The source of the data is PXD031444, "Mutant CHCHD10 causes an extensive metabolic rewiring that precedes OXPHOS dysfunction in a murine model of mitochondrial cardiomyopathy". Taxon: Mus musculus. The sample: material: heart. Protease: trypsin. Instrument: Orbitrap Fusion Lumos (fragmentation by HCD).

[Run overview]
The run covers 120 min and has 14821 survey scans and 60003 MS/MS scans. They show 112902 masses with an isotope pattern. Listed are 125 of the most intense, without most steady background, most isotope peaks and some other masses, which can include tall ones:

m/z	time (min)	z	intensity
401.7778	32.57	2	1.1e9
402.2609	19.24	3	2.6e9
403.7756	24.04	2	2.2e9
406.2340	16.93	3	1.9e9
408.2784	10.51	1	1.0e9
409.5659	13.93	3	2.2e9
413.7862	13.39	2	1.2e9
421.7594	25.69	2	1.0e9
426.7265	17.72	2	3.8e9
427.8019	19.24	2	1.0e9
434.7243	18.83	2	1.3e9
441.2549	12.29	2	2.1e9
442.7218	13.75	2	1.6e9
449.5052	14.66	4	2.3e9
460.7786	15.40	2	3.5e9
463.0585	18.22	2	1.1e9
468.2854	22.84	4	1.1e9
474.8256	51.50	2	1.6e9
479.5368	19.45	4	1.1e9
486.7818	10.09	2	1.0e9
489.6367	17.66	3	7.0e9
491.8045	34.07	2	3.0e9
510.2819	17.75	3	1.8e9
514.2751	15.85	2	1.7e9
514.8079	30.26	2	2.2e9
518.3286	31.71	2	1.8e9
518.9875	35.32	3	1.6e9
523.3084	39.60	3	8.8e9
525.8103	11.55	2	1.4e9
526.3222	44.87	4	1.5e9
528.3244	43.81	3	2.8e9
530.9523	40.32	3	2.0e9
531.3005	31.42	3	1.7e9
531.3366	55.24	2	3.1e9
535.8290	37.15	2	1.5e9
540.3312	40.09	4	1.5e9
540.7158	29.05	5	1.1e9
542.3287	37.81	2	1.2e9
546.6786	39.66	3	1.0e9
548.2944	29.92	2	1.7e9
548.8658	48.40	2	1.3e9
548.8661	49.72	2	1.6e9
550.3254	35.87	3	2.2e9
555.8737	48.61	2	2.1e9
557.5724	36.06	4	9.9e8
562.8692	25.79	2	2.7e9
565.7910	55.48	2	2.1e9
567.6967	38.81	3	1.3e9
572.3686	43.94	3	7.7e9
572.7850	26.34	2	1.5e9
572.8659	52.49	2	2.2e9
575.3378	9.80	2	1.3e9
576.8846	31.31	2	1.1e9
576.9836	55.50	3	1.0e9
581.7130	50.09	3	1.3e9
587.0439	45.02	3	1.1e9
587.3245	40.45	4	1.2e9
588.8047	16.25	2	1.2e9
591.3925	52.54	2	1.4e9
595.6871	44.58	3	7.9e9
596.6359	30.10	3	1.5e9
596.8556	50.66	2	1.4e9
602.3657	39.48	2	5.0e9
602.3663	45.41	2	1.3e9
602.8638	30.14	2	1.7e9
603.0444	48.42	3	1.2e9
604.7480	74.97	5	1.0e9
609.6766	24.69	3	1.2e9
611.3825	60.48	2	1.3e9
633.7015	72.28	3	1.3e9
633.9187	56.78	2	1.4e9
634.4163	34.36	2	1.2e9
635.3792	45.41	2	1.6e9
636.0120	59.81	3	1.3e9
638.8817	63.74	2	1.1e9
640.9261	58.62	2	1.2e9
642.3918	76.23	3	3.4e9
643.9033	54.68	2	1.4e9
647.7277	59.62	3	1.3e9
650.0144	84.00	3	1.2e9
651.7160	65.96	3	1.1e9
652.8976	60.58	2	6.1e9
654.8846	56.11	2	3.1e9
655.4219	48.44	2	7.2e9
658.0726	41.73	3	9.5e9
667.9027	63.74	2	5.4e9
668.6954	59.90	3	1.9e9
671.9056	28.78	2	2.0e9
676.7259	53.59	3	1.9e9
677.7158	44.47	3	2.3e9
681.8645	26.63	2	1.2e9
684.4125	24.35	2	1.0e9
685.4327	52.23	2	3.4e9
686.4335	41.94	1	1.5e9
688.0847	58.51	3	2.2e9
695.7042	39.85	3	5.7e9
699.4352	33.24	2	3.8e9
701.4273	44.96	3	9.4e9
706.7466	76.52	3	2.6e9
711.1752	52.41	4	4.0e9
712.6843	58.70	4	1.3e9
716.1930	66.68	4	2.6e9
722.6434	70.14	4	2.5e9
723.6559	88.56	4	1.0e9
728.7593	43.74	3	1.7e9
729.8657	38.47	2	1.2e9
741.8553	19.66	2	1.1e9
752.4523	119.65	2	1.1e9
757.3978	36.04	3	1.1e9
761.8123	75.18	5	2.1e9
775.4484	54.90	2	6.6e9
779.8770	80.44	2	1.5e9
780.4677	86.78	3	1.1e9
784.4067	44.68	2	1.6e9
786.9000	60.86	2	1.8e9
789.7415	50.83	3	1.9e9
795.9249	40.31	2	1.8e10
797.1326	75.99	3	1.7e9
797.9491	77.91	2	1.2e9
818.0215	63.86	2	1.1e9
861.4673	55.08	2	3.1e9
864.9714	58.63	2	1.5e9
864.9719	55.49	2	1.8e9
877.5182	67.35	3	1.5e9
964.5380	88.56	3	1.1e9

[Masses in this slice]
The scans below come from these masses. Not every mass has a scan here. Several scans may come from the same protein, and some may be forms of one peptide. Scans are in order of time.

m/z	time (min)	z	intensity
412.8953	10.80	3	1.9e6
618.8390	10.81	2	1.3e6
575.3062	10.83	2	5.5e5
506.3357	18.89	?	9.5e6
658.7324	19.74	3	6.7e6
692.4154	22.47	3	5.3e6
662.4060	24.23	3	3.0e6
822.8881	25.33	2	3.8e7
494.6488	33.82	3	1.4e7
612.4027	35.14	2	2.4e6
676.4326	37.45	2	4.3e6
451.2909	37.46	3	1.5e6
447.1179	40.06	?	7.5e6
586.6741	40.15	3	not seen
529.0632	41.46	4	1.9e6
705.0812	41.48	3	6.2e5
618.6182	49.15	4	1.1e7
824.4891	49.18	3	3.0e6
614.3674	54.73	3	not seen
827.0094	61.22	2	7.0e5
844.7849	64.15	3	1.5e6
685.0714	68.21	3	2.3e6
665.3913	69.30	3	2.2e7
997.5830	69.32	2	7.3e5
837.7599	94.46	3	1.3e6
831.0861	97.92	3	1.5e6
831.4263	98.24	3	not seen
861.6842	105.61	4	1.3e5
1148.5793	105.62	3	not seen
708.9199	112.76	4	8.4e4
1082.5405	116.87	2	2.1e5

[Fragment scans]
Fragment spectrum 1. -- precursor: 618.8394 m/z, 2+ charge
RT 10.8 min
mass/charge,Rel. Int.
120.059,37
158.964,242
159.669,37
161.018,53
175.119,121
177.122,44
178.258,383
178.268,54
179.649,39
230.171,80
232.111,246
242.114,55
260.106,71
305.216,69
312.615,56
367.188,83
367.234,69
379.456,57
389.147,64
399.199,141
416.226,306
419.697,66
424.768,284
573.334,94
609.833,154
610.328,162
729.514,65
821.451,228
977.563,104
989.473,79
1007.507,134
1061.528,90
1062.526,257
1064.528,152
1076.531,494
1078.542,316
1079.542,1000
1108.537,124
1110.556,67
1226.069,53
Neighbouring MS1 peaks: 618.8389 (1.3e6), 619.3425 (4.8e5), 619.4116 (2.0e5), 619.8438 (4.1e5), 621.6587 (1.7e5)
Likeliest peptide: C(+57.02)VEK(+304.21)PGSR (fairly confident, 95%)
What each peak is:
y1	175.119
a2	232.111
int(PGS)	242.114
b2	260.106
whole tag	305.216
b3	389.147
y4-NH3	399.199
y4	416.226
y5^2	424.768
precursor-H2O^2	609.833
precursor-NH3^2	610.328
b4	821.451
y6	977.563

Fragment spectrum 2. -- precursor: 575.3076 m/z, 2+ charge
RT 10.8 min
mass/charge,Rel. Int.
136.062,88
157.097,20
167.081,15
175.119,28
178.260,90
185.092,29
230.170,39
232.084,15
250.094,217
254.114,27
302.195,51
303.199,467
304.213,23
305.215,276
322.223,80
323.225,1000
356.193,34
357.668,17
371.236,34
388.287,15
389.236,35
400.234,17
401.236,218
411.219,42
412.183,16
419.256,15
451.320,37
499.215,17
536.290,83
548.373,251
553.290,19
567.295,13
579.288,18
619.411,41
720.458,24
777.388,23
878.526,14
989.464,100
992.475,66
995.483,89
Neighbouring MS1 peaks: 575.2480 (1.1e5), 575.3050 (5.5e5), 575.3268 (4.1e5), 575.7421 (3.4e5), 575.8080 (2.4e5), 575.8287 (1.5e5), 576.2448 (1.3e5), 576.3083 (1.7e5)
Likeliest peptide: (+304.21)-NC(+57.02)PTPTR (leaning, 70%)
What each peak is:
y1	175.119
whole tag	305.215
y3-NH3	356.193
y6-NH3^2	357.668
b1	419.256
b2	579.288
b4	777.388

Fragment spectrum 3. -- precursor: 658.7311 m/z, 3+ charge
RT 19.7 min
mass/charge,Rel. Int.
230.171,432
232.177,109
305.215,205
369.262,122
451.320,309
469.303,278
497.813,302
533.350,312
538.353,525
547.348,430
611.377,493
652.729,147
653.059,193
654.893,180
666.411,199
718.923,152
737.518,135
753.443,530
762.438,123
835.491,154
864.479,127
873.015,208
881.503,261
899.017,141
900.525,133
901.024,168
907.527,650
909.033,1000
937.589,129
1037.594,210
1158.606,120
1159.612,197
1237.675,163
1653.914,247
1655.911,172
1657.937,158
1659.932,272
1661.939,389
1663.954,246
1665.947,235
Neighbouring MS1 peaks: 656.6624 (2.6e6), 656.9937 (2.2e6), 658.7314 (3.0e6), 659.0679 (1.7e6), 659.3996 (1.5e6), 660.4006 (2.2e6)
Likeliest peptide: (+304.21)-K(+304.21)AEGVQSQSK(+304.21) (confident, 99%)
What each peak is:
whole tag	305.215
b1^2	369.262
y1	451.320
b3^2	469.303
b4^2	497.813
y2	538.353
b5^2	547.348
b6^2	611.377
precursor-H2O^3	652.729
precursor-NH3^3	653.059
b7^2	654.893
y3	666.411
b8^2	718.923
b1	737.518
y4	753.443
b9^2	762.438
y5-NH3	864.479
y5	881.503
b3	937.589
y7	1037.594
y9	1237.675

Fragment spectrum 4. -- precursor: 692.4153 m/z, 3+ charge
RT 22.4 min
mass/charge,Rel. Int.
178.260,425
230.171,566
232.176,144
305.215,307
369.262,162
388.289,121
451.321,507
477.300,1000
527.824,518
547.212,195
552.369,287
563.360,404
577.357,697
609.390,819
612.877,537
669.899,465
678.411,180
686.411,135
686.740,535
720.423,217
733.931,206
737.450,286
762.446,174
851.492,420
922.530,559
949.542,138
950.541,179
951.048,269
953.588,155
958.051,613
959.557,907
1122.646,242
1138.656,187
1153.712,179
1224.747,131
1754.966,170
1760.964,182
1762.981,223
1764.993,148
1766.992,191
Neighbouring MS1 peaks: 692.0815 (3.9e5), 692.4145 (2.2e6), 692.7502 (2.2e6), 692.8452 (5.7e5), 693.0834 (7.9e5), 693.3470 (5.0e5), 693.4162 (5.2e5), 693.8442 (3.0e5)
Likeliest peptide: (+304.21)-K(+304.21)TDTVANQGTK(+304.21) (confident, 99%)
What each peak is:
whole tag	305.215
b1^2	369.262
y1	451.321
b3^2	477.300
b4^2	527.824
y2	552.369
b5^2	577.357
y3	609.390
b6^2	612.877
b7^2	669.899
precursor-H2O^3	686.411
precursor-NH3^3	686.740
y4-NH3	720.423
b8^2	733.931
y4	737.450
b9^2	762.446
y5	851.492
y6	922.530
b3	953.588
y8	1122.646
b5	1153.712
b6	1224.747

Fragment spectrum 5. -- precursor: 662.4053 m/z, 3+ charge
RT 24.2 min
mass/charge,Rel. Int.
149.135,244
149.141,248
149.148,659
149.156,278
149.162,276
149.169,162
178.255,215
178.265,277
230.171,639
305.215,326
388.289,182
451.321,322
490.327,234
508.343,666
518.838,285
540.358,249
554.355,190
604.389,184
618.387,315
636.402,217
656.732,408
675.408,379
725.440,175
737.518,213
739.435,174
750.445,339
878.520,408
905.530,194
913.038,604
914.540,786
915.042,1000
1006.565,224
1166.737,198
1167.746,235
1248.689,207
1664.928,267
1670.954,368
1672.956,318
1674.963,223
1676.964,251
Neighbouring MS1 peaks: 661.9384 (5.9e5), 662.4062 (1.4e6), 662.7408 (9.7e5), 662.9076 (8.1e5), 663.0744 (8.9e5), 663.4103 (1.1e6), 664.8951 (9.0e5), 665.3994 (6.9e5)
Likeliest peptide: (+304.21)-K(+304.21)IEGAQNQGK(+304.21) (confident, 99%)
What each peak is:
whole tag	305.215
y1	451.321
b3^2	490.327
y2	508.343
b4^2	518.838
b5^2	554.355
b6^2	618.387
y3	636.402
precursor-NH3^3	656.732
b7^2	675.408
b1	737.518
b8^2	739.435
y4	750.445
y7	1006.565
y9	1248.689

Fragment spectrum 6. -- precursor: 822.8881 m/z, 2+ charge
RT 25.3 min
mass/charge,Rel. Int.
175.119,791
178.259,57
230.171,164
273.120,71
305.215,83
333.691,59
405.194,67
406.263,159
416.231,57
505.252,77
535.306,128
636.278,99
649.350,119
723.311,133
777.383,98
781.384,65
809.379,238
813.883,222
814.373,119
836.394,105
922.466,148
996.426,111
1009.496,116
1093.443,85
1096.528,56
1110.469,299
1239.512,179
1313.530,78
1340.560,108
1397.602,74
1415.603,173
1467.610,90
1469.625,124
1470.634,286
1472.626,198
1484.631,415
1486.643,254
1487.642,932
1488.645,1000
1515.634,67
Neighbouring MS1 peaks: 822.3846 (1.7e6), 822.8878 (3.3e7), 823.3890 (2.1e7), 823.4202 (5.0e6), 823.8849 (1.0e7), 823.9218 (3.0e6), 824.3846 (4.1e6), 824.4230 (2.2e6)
Likeliest peptide: (+304.21)-TENC(+57.02)LSSC(+57.02)VDR (confident, 99%)
What each peak is:
y1	175.119
y2-NH3	273.120
whole tag	305.215
b1	406.263
b2	535.306
y5	636.278
b3	649.350
y6	723.311
a4	781.384
b4	809.379
precursor-H2O^2	813.883
precursor-NH3^2	814.373
y7	836.394
b5	922.466
y8	996.426
b6	1009.496
y9-NH3	1093.443
b7	1096.528
y9	1110.469
y10	1239.512

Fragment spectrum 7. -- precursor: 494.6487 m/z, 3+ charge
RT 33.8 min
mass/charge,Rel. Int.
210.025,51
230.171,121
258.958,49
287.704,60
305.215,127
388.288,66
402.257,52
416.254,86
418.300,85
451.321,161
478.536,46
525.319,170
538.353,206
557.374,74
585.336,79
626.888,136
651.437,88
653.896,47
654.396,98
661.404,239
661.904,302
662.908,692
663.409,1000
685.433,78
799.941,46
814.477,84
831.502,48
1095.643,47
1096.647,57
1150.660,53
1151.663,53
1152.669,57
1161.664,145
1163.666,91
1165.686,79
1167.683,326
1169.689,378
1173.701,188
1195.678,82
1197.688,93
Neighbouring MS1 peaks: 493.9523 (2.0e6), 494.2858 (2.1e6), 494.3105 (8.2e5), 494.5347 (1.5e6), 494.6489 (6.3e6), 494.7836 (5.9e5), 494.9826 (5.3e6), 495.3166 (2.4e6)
Likeliest peptide: (+304.21)-LRQELSK(+304.21) (leaning, 75%); alternatively (+304.21)-LREQLSK(+304.21) (doubtful, 20%)
What each peak is, assuming the first:
b2^2	287.704
whole tag	305.215
b4^2	416.254
b1	418.300
y1	451.321
y2	538.353
b2-NH3	557.374
y3	651.437
b3-NH3	685.433
b4-NH3	814.477
b4	831.502

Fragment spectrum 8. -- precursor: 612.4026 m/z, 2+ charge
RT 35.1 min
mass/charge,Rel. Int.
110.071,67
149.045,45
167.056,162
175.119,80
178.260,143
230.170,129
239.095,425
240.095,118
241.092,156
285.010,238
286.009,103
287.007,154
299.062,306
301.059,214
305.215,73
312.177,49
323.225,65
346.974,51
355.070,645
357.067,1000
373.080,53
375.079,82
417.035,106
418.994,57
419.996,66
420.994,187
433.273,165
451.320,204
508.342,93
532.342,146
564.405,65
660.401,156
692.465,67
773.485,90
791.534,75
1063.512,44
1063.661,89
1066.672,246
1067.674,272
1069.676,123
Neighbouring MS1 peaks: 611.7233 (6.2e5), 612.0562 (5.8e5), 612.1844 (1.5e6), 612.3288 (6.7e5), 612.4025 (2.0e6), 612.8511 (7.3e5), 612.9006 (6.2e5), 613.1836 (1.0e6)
Likeliest peptide: unknown

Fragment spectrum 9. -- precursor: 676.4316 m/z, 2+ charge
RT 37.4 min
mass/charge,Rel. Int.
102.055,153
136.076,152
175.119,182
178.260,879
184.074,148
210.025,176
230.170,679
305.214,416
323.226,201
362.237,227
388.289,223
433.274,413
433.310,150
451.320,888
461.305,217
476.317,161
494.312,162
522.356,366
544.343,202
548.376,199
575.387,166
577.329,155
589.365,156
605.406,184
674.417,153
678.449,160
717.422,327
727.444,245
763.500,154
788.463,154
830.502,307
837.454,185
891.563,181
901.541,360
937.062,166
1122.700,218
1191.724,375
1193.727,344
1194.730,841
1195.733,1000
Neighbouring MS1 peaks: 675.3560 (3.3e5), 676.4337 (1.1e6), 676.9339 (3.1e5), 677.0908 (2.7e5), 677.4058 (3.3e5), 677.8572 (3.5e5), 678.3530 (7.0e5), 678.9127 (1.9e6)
Likeliest peptide: (+304.21)-GVGAGAIAK(+304.21) (confident, 99%)
What each peak is:
whole tag	305.214
b1	362.237
a2	433.310
y1	451.320
b2	461.305
y2	522.356
b4	589.365
b6	717.422
y5	763.500
b7	830.502
y7	891.563
b8	901.541

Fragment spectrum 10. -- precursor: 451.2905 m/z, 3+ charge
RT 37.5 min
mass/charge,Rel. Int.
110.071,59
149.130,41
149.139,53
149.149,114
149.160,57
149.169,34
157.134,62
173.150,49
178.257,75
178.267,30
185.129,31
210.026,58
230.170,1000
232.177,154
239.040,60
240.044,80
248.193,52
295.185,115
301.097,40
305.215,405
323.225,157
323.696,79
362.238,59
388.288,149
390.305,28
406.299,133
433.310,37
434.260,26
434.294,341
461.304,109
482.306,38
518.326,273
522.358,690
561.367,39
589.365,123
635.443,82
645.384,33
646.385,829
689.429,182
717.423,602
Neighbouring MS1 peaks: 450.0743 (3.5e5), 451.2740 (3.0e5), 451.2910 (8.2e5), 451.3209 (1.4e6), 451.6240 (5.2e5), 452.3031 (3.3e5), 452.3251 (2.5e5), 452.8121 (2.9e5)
The same neutral mass as scan 9, in a different charge state and at about the same time. The peaks in common include scan 9's b1, b2, b4, b6 and y2.
Likeliest peptide: (+304.21)-GVGAGAIAK(+304.21) (confident, 99%)
What each peak is:
int(AI-CO)	157.134
int(AI)	185.129
whole tag	305.215
b1	362.238
a2	433.310
y1-NH3	434.294
b2	461.304
b3	518.326
y2	522.358
a4	561.367
b4	589.365
y3	635.443
b5	646.385
a6	689.429
b6	717.423

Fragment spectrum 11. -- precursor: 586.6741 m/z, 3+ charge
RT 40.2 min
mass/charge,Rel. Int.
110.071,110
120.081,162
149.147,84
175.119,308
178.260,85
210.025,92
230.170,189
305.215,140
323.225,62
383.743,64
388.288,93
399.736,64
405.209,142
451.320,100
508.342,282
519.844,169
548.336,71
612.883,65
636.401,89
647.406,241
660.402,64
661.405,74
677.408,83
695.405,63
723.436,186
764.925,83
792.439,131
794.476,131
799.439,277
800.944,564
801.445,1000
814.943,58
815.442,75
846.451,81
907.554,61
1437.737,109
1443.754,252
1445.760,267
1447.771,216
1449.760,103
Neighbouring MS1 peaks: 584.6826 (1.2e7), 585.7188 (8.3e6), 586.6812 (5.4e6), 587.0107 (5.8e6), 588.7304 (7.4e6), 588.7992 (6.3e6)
Likeliest peptide: (+304.21)-TSLK(+304.21)WETER (fairly confident, 90%)
What each peak is:
y1	175.119
whole tag	305.215
y3	405.209
b4^2	519.844
b5^2	612.883
b6^2	677.408

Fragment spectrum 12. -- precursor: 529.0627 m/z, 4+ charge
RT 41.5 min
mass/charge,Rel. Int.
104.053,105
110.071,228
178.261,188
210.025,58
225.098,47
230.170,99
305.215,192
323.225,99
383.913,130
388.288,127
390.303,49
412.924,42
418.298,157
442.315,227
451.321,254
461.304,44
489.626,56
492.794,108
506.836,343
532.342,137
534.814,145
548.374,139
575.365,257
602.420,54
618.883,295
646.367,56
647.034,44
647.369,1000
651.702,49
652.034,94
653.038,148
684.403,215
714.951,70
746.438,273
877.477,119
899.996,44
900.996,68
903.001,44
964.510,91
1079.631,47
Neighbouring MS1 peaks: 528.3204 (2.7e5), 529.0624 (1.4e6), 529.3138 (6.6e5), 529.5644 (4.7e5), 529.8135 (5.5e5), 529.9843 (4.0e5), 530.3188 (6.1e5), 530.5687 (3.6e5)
Likeliest peptide: (+304.21)-LNDVMSHEK(+304.21)K(+304.21) (confident, 99%)
What each peak is:
imm(M)	104.053
imm(H)	110.071
int(SH)	225.098
whole tag	305.215
y4^3	383.913
a1	390.303
y5^3	412.924
b1	418.298
y2^2	442.315
y1	451.321
y7^3	489.626
y3^2	506.836
b2	532.342
y4^2	575.365
y5^2	618.883
b3	647.369
y6^2	684.403
b4	746.438
b5	877.477
b6	964.510

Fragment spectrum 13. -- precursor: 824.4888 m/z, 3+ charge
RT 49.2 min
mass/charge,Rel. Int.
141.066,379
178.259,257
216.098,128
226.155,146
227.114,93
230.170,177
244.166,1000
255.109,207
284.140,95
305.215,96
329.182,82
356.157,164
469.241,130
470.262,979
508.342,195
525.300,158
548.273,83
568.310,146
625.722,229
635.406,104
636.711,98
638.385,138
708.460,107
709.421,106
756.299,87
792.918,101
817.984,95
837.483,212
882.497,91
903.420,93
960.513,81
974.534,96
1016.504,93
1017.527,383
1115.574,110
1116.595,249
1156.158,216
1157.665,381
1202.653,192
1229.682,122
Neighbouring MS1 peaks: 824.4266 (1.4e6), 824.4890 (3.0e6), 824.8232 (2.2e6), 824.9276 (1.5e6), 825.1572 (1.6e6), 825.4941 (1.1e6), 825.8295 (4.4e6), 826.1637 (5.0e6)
Likeliest peptide: (+304.21)-GYIAQHLDK(+304.21)ETVGK(+304.21) (confident, 99%)
What each peak is:
whole tag	305.215
y2	508.342
b2	525.300
y6^2	635.406
b3	638.385
y4	708.460
b4	709.421
b9^2	817.984
b5	837.483
b10^2	882.497
b6	974.534
b8	1202.653

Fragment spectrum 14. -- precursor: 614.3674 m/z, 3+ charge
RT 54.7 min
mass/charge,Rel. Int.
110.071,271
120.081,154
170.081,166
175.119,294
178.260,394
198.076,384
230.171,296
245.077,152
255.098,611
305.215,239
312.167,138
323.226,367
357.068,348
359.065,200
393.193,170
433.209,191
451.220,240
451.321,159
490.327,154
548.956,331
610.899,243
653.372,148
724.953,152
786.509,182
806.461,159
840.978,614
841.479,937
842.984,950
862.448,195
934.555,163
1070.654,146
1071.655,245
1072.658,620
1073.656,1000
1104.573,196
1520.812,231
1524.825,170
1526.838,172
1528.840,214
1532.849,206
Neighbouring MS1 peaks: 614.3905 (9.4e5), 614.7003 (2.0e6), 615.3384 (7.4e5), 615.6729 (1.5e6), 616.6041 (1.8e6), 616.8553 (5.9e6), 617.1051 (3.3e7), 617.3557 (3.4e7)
Likeliest peptide: (+304.21)-K(+304.21)LELQVESMR (fairly confident, 90%)
What each peak is:
y1	175.119
whole tag	305.215
y3	393.193
b3^2	490.327
b5^2	610.899
b7^2	724.953
y7	862.448
y9	1104.573

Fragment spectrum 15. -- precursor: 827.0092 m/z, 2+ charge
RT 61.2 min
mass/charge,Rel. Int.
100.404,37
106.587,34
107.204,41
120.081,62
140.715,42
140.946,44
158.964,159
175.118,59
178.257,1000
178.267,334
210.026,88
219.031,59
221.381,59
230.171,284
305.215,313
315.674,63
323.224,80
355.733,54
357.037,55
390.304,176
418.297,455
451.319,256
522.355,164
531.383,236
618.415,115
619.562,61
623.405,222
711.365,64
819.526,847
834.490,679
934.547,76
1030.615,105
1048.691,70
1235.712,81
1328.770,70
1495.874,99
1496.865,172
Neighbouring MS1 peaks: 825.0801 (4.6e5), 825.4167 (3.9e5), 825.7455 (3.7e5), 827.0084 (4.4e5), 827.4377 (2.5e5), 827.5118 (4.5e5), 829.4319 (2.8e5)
Likeliest peptide: (+304.21)-LLSTDPVTAK(+304.21) (confident, 99%)
What each peak is:
whole tag	305.215
a1	390.304
b1	418.297
y1	451.319
y2	522.355
b2	531.383
b3	618.415
y3	623.405
y5	819.526
b5	834.490
y6	934.547
b7	1030.615
y9	1235.712

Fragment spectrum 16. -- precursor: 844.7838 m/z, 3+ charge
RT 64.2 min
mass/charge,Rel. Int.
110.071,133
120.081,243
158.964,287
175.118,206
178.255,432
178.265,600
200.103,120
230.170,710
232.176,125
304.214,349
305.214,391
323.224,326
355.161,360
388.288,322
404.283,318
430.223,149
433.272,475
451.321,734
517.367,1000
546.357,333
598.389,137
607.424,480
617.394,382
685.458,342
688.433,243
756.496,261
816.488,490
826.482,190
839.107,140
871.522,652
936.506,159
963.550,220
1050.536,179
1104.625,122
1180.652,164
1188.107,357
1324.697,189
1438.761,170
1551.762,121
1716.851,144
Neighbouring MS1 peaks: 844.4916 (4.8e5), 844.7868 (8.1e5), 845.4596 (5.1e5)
Likeliest peptide: (+304.21)-QLAAQFMNGSLSEEDK(+304.21)R (confident, 99%)
What each peak is:
imm(F)	120.081
y1	175.118
y2^2	304.214
whole tag	305.214
b1	433.272
b2	546.357
y2	607.424
b3	617.394
b4	688.433
b5	816.488
precursor-NH3^3	839.107
b6	963.550
y16^2	1050.536
y7	1180.652
y9	1324.697
y11-H2O	1551.762
y12	1716.851

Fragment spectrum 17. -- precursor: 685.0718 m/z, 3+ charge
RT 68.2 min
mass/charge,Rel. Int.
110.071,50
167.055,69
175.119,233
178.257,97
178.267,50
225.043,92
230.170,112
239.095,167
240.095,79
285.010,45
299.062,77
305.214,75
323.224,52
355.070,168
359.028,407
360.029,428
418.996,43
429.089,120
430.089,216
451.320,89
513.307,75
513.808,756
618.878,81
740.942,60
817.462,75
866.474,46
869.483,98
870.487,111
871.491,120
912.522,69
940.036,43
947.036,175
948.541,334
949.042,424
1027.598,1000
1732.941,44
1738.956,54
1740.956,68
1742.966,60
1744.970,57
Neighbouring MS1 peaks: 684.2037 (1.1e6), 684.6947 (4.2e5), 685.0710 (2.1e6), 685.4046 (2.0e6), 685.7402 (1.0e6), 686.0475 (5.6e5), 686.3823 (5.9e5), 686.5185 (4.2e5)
Likeliest peptide: (+304.21)-SK(+304.21)SDPIMLLRER (fairly confident, 90%)
What each peak is:
y1	175.119
whole tag	305.214
b4^2	513.808
b6^2	618.878
b8^2	740.942
y6	817.462
b11^2	940.036
y8	1027.598

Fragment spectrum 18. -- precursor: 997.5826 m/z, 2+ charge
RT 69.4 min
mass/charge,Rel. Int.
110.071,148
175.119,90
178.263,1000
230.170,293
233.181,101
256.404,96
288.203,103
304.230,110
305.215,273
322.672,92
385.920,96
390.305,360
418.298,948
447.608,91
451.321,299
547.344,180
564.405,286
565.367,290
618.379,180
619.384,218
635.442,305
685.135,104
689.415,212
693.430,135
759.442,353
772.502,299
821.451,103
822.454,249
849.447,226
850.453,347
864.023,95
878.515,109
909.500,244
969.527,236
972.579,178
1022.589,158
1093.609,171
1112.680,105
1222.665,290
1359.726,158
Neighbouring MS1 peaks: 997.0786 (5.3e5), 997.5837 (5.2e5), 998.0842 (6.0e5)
Likeliest peptide: (+304.21)-IFQTDIAEHALK(+304.21) (confident, 99%)
What each peak is:
imm(H)	110.071
whole tag	305.215
a1	390.305
b1	418.298
y1	451.321
y2	564.405
b2	565.367
y3	635.442
b3	693.430
y4	772.502
b5	909.500
y6	972.579
b6	1022.589
b8	1222.665
b9	1359.726

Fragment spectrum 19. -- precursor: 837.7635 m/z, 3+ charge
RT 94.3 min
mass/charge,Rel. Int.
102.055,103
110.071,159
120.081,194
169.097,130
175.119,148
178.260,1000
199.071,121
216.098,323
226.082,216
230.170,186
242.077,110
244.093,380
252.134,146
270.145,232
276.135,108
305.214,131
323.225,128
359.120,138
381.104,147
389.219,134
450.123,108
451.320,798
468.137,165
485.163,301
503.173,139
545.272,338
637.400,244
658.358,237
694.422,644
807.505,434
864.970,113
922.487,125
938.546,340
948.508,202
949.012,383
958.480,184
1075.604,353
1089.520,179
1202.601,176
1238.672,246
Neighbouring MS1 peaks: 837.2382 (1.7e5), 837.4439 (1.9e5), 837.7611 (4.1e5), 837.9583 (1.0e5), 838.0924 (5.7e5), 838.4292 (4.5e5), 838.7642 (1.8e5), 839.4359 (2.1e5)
Likeliest peptide: NEDGSIPATFQIYHMIGWK(+304.21) (confident, 99%)
What each peak is:
imm(E)	102.055
imm(H)	110.071
imm(F)	120.081
int(PA)	169.097
a2	216.098
b2-H2O	226.082
b2	244.093
int(PAT-H2O)	252.134
int(PAT)	270.145
int(FQ)	276.135
whole tag	305.214
b3	359.120
int(FQI)	389.219
y1	451.320
b5-H2O	485.163
b5	503.173
int(PATFQ)	545.272
y2	637.400
int(PATFQI)	658.358
y3	694.422
y4	807.505
y5	938.546
y13^2	948.508
y13^2 M+1	949.012
y6	1075.604
y7	1238.672

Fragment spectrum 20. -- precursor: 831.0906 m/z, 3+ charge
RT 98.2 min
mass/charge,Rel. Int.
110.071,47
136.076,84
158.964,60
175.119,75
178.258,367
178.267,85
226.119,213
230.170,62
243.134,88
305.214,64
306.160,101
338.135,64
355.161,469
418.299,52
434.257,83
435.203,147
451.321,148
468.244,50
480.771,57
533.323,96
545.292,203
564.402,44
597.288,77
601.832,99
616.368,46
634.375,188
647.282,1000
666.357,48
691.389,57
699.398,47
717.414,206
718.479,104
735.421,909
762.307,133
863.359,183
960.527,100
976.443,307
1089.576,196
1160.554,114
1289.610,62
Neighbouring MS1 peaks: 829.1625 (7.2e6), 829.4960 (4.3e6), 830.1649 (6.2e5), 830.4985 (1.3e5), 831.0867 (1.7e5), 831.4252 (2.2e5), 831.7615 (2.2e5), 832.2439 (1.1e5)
Likeliest peptide: (+304.21)-EVTTPQELEALITDPDEMR (confident, 99%)
What each peak is:
y1	175.119
int(PQ)	226.119
int(EL)	243.134
whole tag	305.214
y2	306.160
int(PQE)	355.161
b1	434.257
y3	435.203
int(PQEL)	468.244
b2	533.323
int(PQELE)	597.288
b3-H2O	616.368
b3	634.375
y5	647.282
b4-H2O	717.414
b4	735.421
y6	762.307
y7	863.359
b6	960.527
y8	976.443
b7	1089.576
y10	1160.554
y11	1289.610

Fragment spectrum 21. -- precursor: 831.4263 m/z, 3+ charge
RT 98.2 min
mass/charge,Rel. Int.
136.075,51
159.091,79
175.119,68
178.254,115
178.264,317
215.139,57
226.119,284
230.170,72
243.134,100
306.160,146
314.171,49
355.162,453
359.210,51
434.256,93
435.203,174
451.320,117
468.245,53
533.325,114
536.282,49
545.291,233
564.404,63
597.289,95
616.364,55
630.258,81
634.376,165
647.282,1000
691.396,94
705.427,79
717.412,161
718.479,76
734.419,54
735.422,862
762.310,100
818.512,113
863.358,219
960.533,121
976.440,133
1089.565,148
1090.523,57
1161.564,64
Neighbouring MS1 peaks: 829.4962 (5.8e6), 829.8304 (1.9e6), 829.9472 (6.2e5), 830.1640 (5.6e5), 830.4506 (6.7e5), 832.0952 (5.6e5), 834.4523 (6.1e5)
Likeliest peptide: (+304.21)-EVTTPQELEALITDPDEMR via the M+1 peak (confident, 99%)
What each peak is:
y1	175.119
int(IT)	215.139
int(PQ)	226.119
int(EL)	243.134
y2	306.160
int(LEA)	314.171
int(PQE)	355.162
b1	434.256
y3	435.203
int(PQEL)	468.245
b2	533.325
int(PQELE)	597.289
b3-H2O	616.364
y5-NH3	630.258
b3	634.376
y5	647.282
b4-H2O	717.412
b4	735.422
y6	762.310
y7	863.358
b6	960.533
y8	976.440
b7	1089.565

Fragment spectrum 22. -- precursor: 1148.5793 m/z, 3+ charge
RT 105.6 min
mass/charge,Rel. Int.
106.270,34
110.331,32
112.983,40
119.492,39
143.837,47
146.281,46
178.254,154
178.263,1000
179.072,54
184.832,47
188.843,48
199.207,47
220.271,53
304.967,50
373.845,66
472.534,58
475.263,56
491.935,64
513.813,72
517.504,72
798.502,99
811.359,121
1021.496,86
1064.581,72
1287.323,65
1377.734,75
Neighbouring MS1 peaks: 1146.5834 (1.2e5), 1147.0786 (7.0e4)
Likeliest peptide: (+304.21)-DGSSC(+57.02)PIVMC(+57.02)GDFNSVPGSPLYSFIK(+304.21) via the M+1 peak (tentative, 60%)
What each peak is:
y4	798.502
b5	811.359
b7	1021.496

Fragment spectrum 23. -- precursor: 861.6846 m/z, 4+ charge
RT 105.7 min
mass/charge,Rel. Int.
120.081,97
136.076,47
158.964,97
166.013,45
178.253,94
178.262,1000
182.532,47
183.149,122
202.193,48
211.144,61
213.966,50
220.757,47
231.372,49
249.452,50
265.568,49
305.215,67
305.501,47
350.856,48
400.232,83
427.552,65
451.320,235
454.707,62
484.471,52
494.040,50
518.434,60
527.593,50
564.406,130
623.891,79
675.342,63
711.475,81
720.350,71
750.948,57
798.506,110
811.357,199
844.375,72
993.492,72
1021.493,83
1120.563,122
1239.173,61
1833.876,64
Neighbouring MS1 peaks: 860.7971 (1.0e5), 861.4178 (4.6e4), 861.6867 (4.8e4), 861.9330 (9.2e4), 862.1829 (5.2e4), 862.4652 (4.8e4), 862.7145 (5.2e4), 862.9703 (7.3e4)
Likeliest peptide: (+304.21)-DGSSC(+57.02)PIVMC(+57.02)GDFNSVPGSPLYSFIK(+304.21) via the M+1 peak (fairly confident, 90%)
What each peak is:
imm(F)	120.081
imm(Y)	136.076
whole tag	305.215
y1	451.320
y2	564.406
y3	711.475
y4	798.506
b5	811.357
b7	1021.493
b8	1120.563

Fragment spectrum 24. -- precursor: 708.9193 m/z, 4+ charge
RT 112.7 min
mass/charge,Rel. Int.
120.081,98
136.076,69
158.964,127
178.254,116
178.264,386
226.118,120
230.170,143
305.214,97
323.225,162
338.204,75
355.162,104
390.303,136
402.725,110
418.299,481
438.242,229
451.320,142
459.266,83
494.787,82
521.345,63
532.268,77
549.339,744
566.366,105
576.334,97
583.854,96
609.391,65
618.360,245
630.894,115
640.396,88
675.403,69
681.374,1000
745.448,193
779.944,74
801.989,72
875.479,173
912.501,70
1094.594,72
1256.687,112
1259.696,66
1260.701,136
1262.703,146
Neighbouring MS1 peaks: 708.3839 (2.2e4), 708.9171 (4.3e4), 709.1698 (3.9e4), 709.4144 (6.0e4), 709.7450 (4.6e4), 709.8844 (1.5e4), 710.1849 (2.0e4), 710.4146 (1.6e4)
Likeliest peptide: (+304.21)-EAAVEALELLGATYVDK(+304.21)K(+304.21) (fairly confident, 90%)
What each peak is:
imm(Y)	136.076
whole tag	305.214
y1	451.320
b3	576.334
y5^2	630.894
b4	675.403
y8^2	745.448
y9^2	801.989
b6	875.479

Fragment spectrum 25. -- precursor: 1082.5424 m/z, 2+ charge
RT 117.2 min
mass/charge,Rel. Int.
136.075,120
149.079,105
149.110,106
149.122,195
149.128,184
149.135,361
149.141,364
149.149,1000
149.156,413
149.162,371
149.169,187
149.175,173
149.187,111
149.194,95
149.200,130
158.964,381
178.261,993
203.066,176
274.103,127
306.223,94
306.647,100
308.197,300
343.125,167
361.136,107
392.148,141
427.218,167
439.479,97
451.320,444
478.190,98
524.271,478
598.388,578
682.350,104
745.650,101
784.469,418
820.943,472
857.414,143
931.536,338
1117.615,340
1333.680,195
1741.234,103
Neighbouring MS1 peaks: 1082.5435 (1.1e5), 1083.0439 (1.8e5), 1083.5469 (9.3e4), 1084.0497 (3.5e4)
Likeliest peptide: SDASYPPITDWFWFK(+304.21) (confident, 99%)
What each peak is:
imm(Y)	136.075
b2	203.066
b3	274.103
int(PPI)	308.197
b4-H2O	343.125
b4	361.136
int(PITD)	427.218
y1	451.320
int(PPITD)	524.271
y2	598.388
y3	784.469
y10^2	820.943
y4	931.536
y5	1117.615
y7	1333.680

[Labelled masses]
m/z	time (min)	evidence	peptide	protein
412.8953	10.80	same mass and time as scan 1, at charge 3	C(+57.02)VEK(+304.21)PGSR	Timm8b
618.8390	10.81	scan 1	C(+57.02)VEK(+304.21)PGSR	Timm8b
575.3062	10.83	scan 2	(+304.21)-NC(+57.02)PTPTR (uncertain)	Optn, if the peptide is right
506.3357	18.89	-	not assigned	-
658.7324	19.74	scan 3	(+304.21)-K(+304.21)AEGVQSQSK(+304.21)	Rrbp1
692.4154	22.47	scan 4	(+304.21)-K(+304.21)TDTVANQGTK(+304.21)	Rrbp1
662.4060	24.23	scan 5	(+304.21)-K(+304.21)IEGAQNQGK(+304.21)	Rrbp1
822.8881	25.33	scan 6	(+304.21)-TENC(+57.02)LSSC(+57.02)VDR	Timm8b
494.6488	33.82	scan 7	(+304.21)-LRQELSK(+304.21) (uncertain)	Rrbp1 (or a close relative), if the peptide is right
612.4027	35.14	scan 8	not assigned	-
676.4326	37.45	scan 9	(+304.21)-GVGAGAIAK(+304.21)	Snf8
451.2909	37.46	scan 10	(+304.21)-GVGAGAIAK(+304.21)	Snf8
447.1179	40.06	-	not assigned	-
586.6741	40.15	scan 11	(+304.21)-TSLK(+304.21)WETER	Snf8
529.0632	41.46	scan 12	(+304.21)-LNDVMSHEK(+304.21)K(+304.21)	Ndufaf5
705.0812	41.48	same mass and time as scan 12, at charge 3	(+304.21)-LNDVMSHEK(+304.21)K(+304.21)	Ndufaf5
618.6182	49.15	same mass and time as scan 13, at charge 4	(+304.21)-GYIAQHLDK(+304.21)ETVGK(+304.21)	Ndufaf5
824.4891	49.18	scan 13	(+304.21)-GYIAQHLDK(+304.21)ETVGK(+304.21)	Ndufaf5
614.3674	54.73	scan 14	(+304.21)-K(+304.21)LELQVESMR	Optn
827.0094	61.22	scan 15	(+304.21)-LLSTDPVTAK(+304.21)	Ap2b1
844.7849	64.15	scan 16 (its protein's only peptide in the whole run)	(+304.21)-QLAAQFMNGSLSEEDK(+304.21)R	Bid (rests on one peptide)
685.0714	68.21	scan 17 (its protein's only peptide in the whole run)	(+304.21)-SK(+304.21)SDPIMLLRER	Pdha2 (rests on one peptide)
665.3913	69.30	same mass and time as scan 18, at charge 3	(+304.21)-IFQTDIAEHALK(+304.21)	Ndufaf5
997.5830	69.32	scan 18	(+304.21)-IFQTDIAEHALK(+304.21)	Ndufaf5
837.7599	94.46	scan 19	NEDGSIPATFQIYHMIGWK(+304.21)	Ndufaf5
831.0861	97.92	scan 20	(+304.21)-EVTTPQELEALITDPDEMR	Fem1aa (or a close relative)
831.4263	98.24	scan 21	(+304.21)-EVTTPQELEALITDPDEMR via the M+1 peak	Fem1aa (or a close relative)
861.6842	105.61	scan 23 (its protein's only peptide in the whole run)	(+304.21)-DGSSC(+57.02)PIVMC(+57.02)GDFNSVPGSPLYSFIK(+304.21) via the M+1 peak	Angel2 (rests on one peptide)
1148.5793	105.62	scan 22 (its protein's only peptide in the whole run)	(+304.21)-DGSSC(+57.02)PIVMC(+57.02)GDFNSVPGSPLYSFIK(+304.21) via the M+1 peak (uncertain)	Angel2, if the peptide is right (rests on one peptide)
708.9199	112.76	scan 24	(+304.21)-EAAVEALELLGATYVDK(+304.21)K(+304.21)	Fem1aa (or a close relative)
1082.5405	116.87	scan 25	SDASYPPITDWFWFK(+304.21)	Bsg

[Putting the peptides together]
- Scans 1 and 6: 2 peptides of Mitochondrial import inner membrane translocase subunit Tim8 B (Timm8b, P62077). These scans cover residues 40-47 and 52-62 of its 83 residues.
- Scans 3, 4 and 5: 3 peptides of Ribosome-binding protein 1 (Rrbp1, Q99PL5). These scans cover residues 431-440, 702-711 and 742-752 of its 1605 residues. Scan 7 may belong here too.
- Scans 9, 10 and 11: 2 peptides of Vacuolar-sorting protein SNF8 (Snf8, Q9CZ28). These scans cover residues 5-13 and 200-208 of its 258 residues.
- Scans 12, 13, 18 and 19: 4 peptides of Arginine-hydroxylase NDUFAF5, mitochondrial (Ndufaf5, A2APY7). These scans cover residues 101-126, 292-310 and 334-343 of its 343 residues.
- Scans 20, 21 and 24: 2 peptides of Protein fem-1 homolog A-A (Fem1aa, Q9Z2G1). These scans cover residues 280-297 and 338-356 of its 654 residues. Each could also come from a close relative.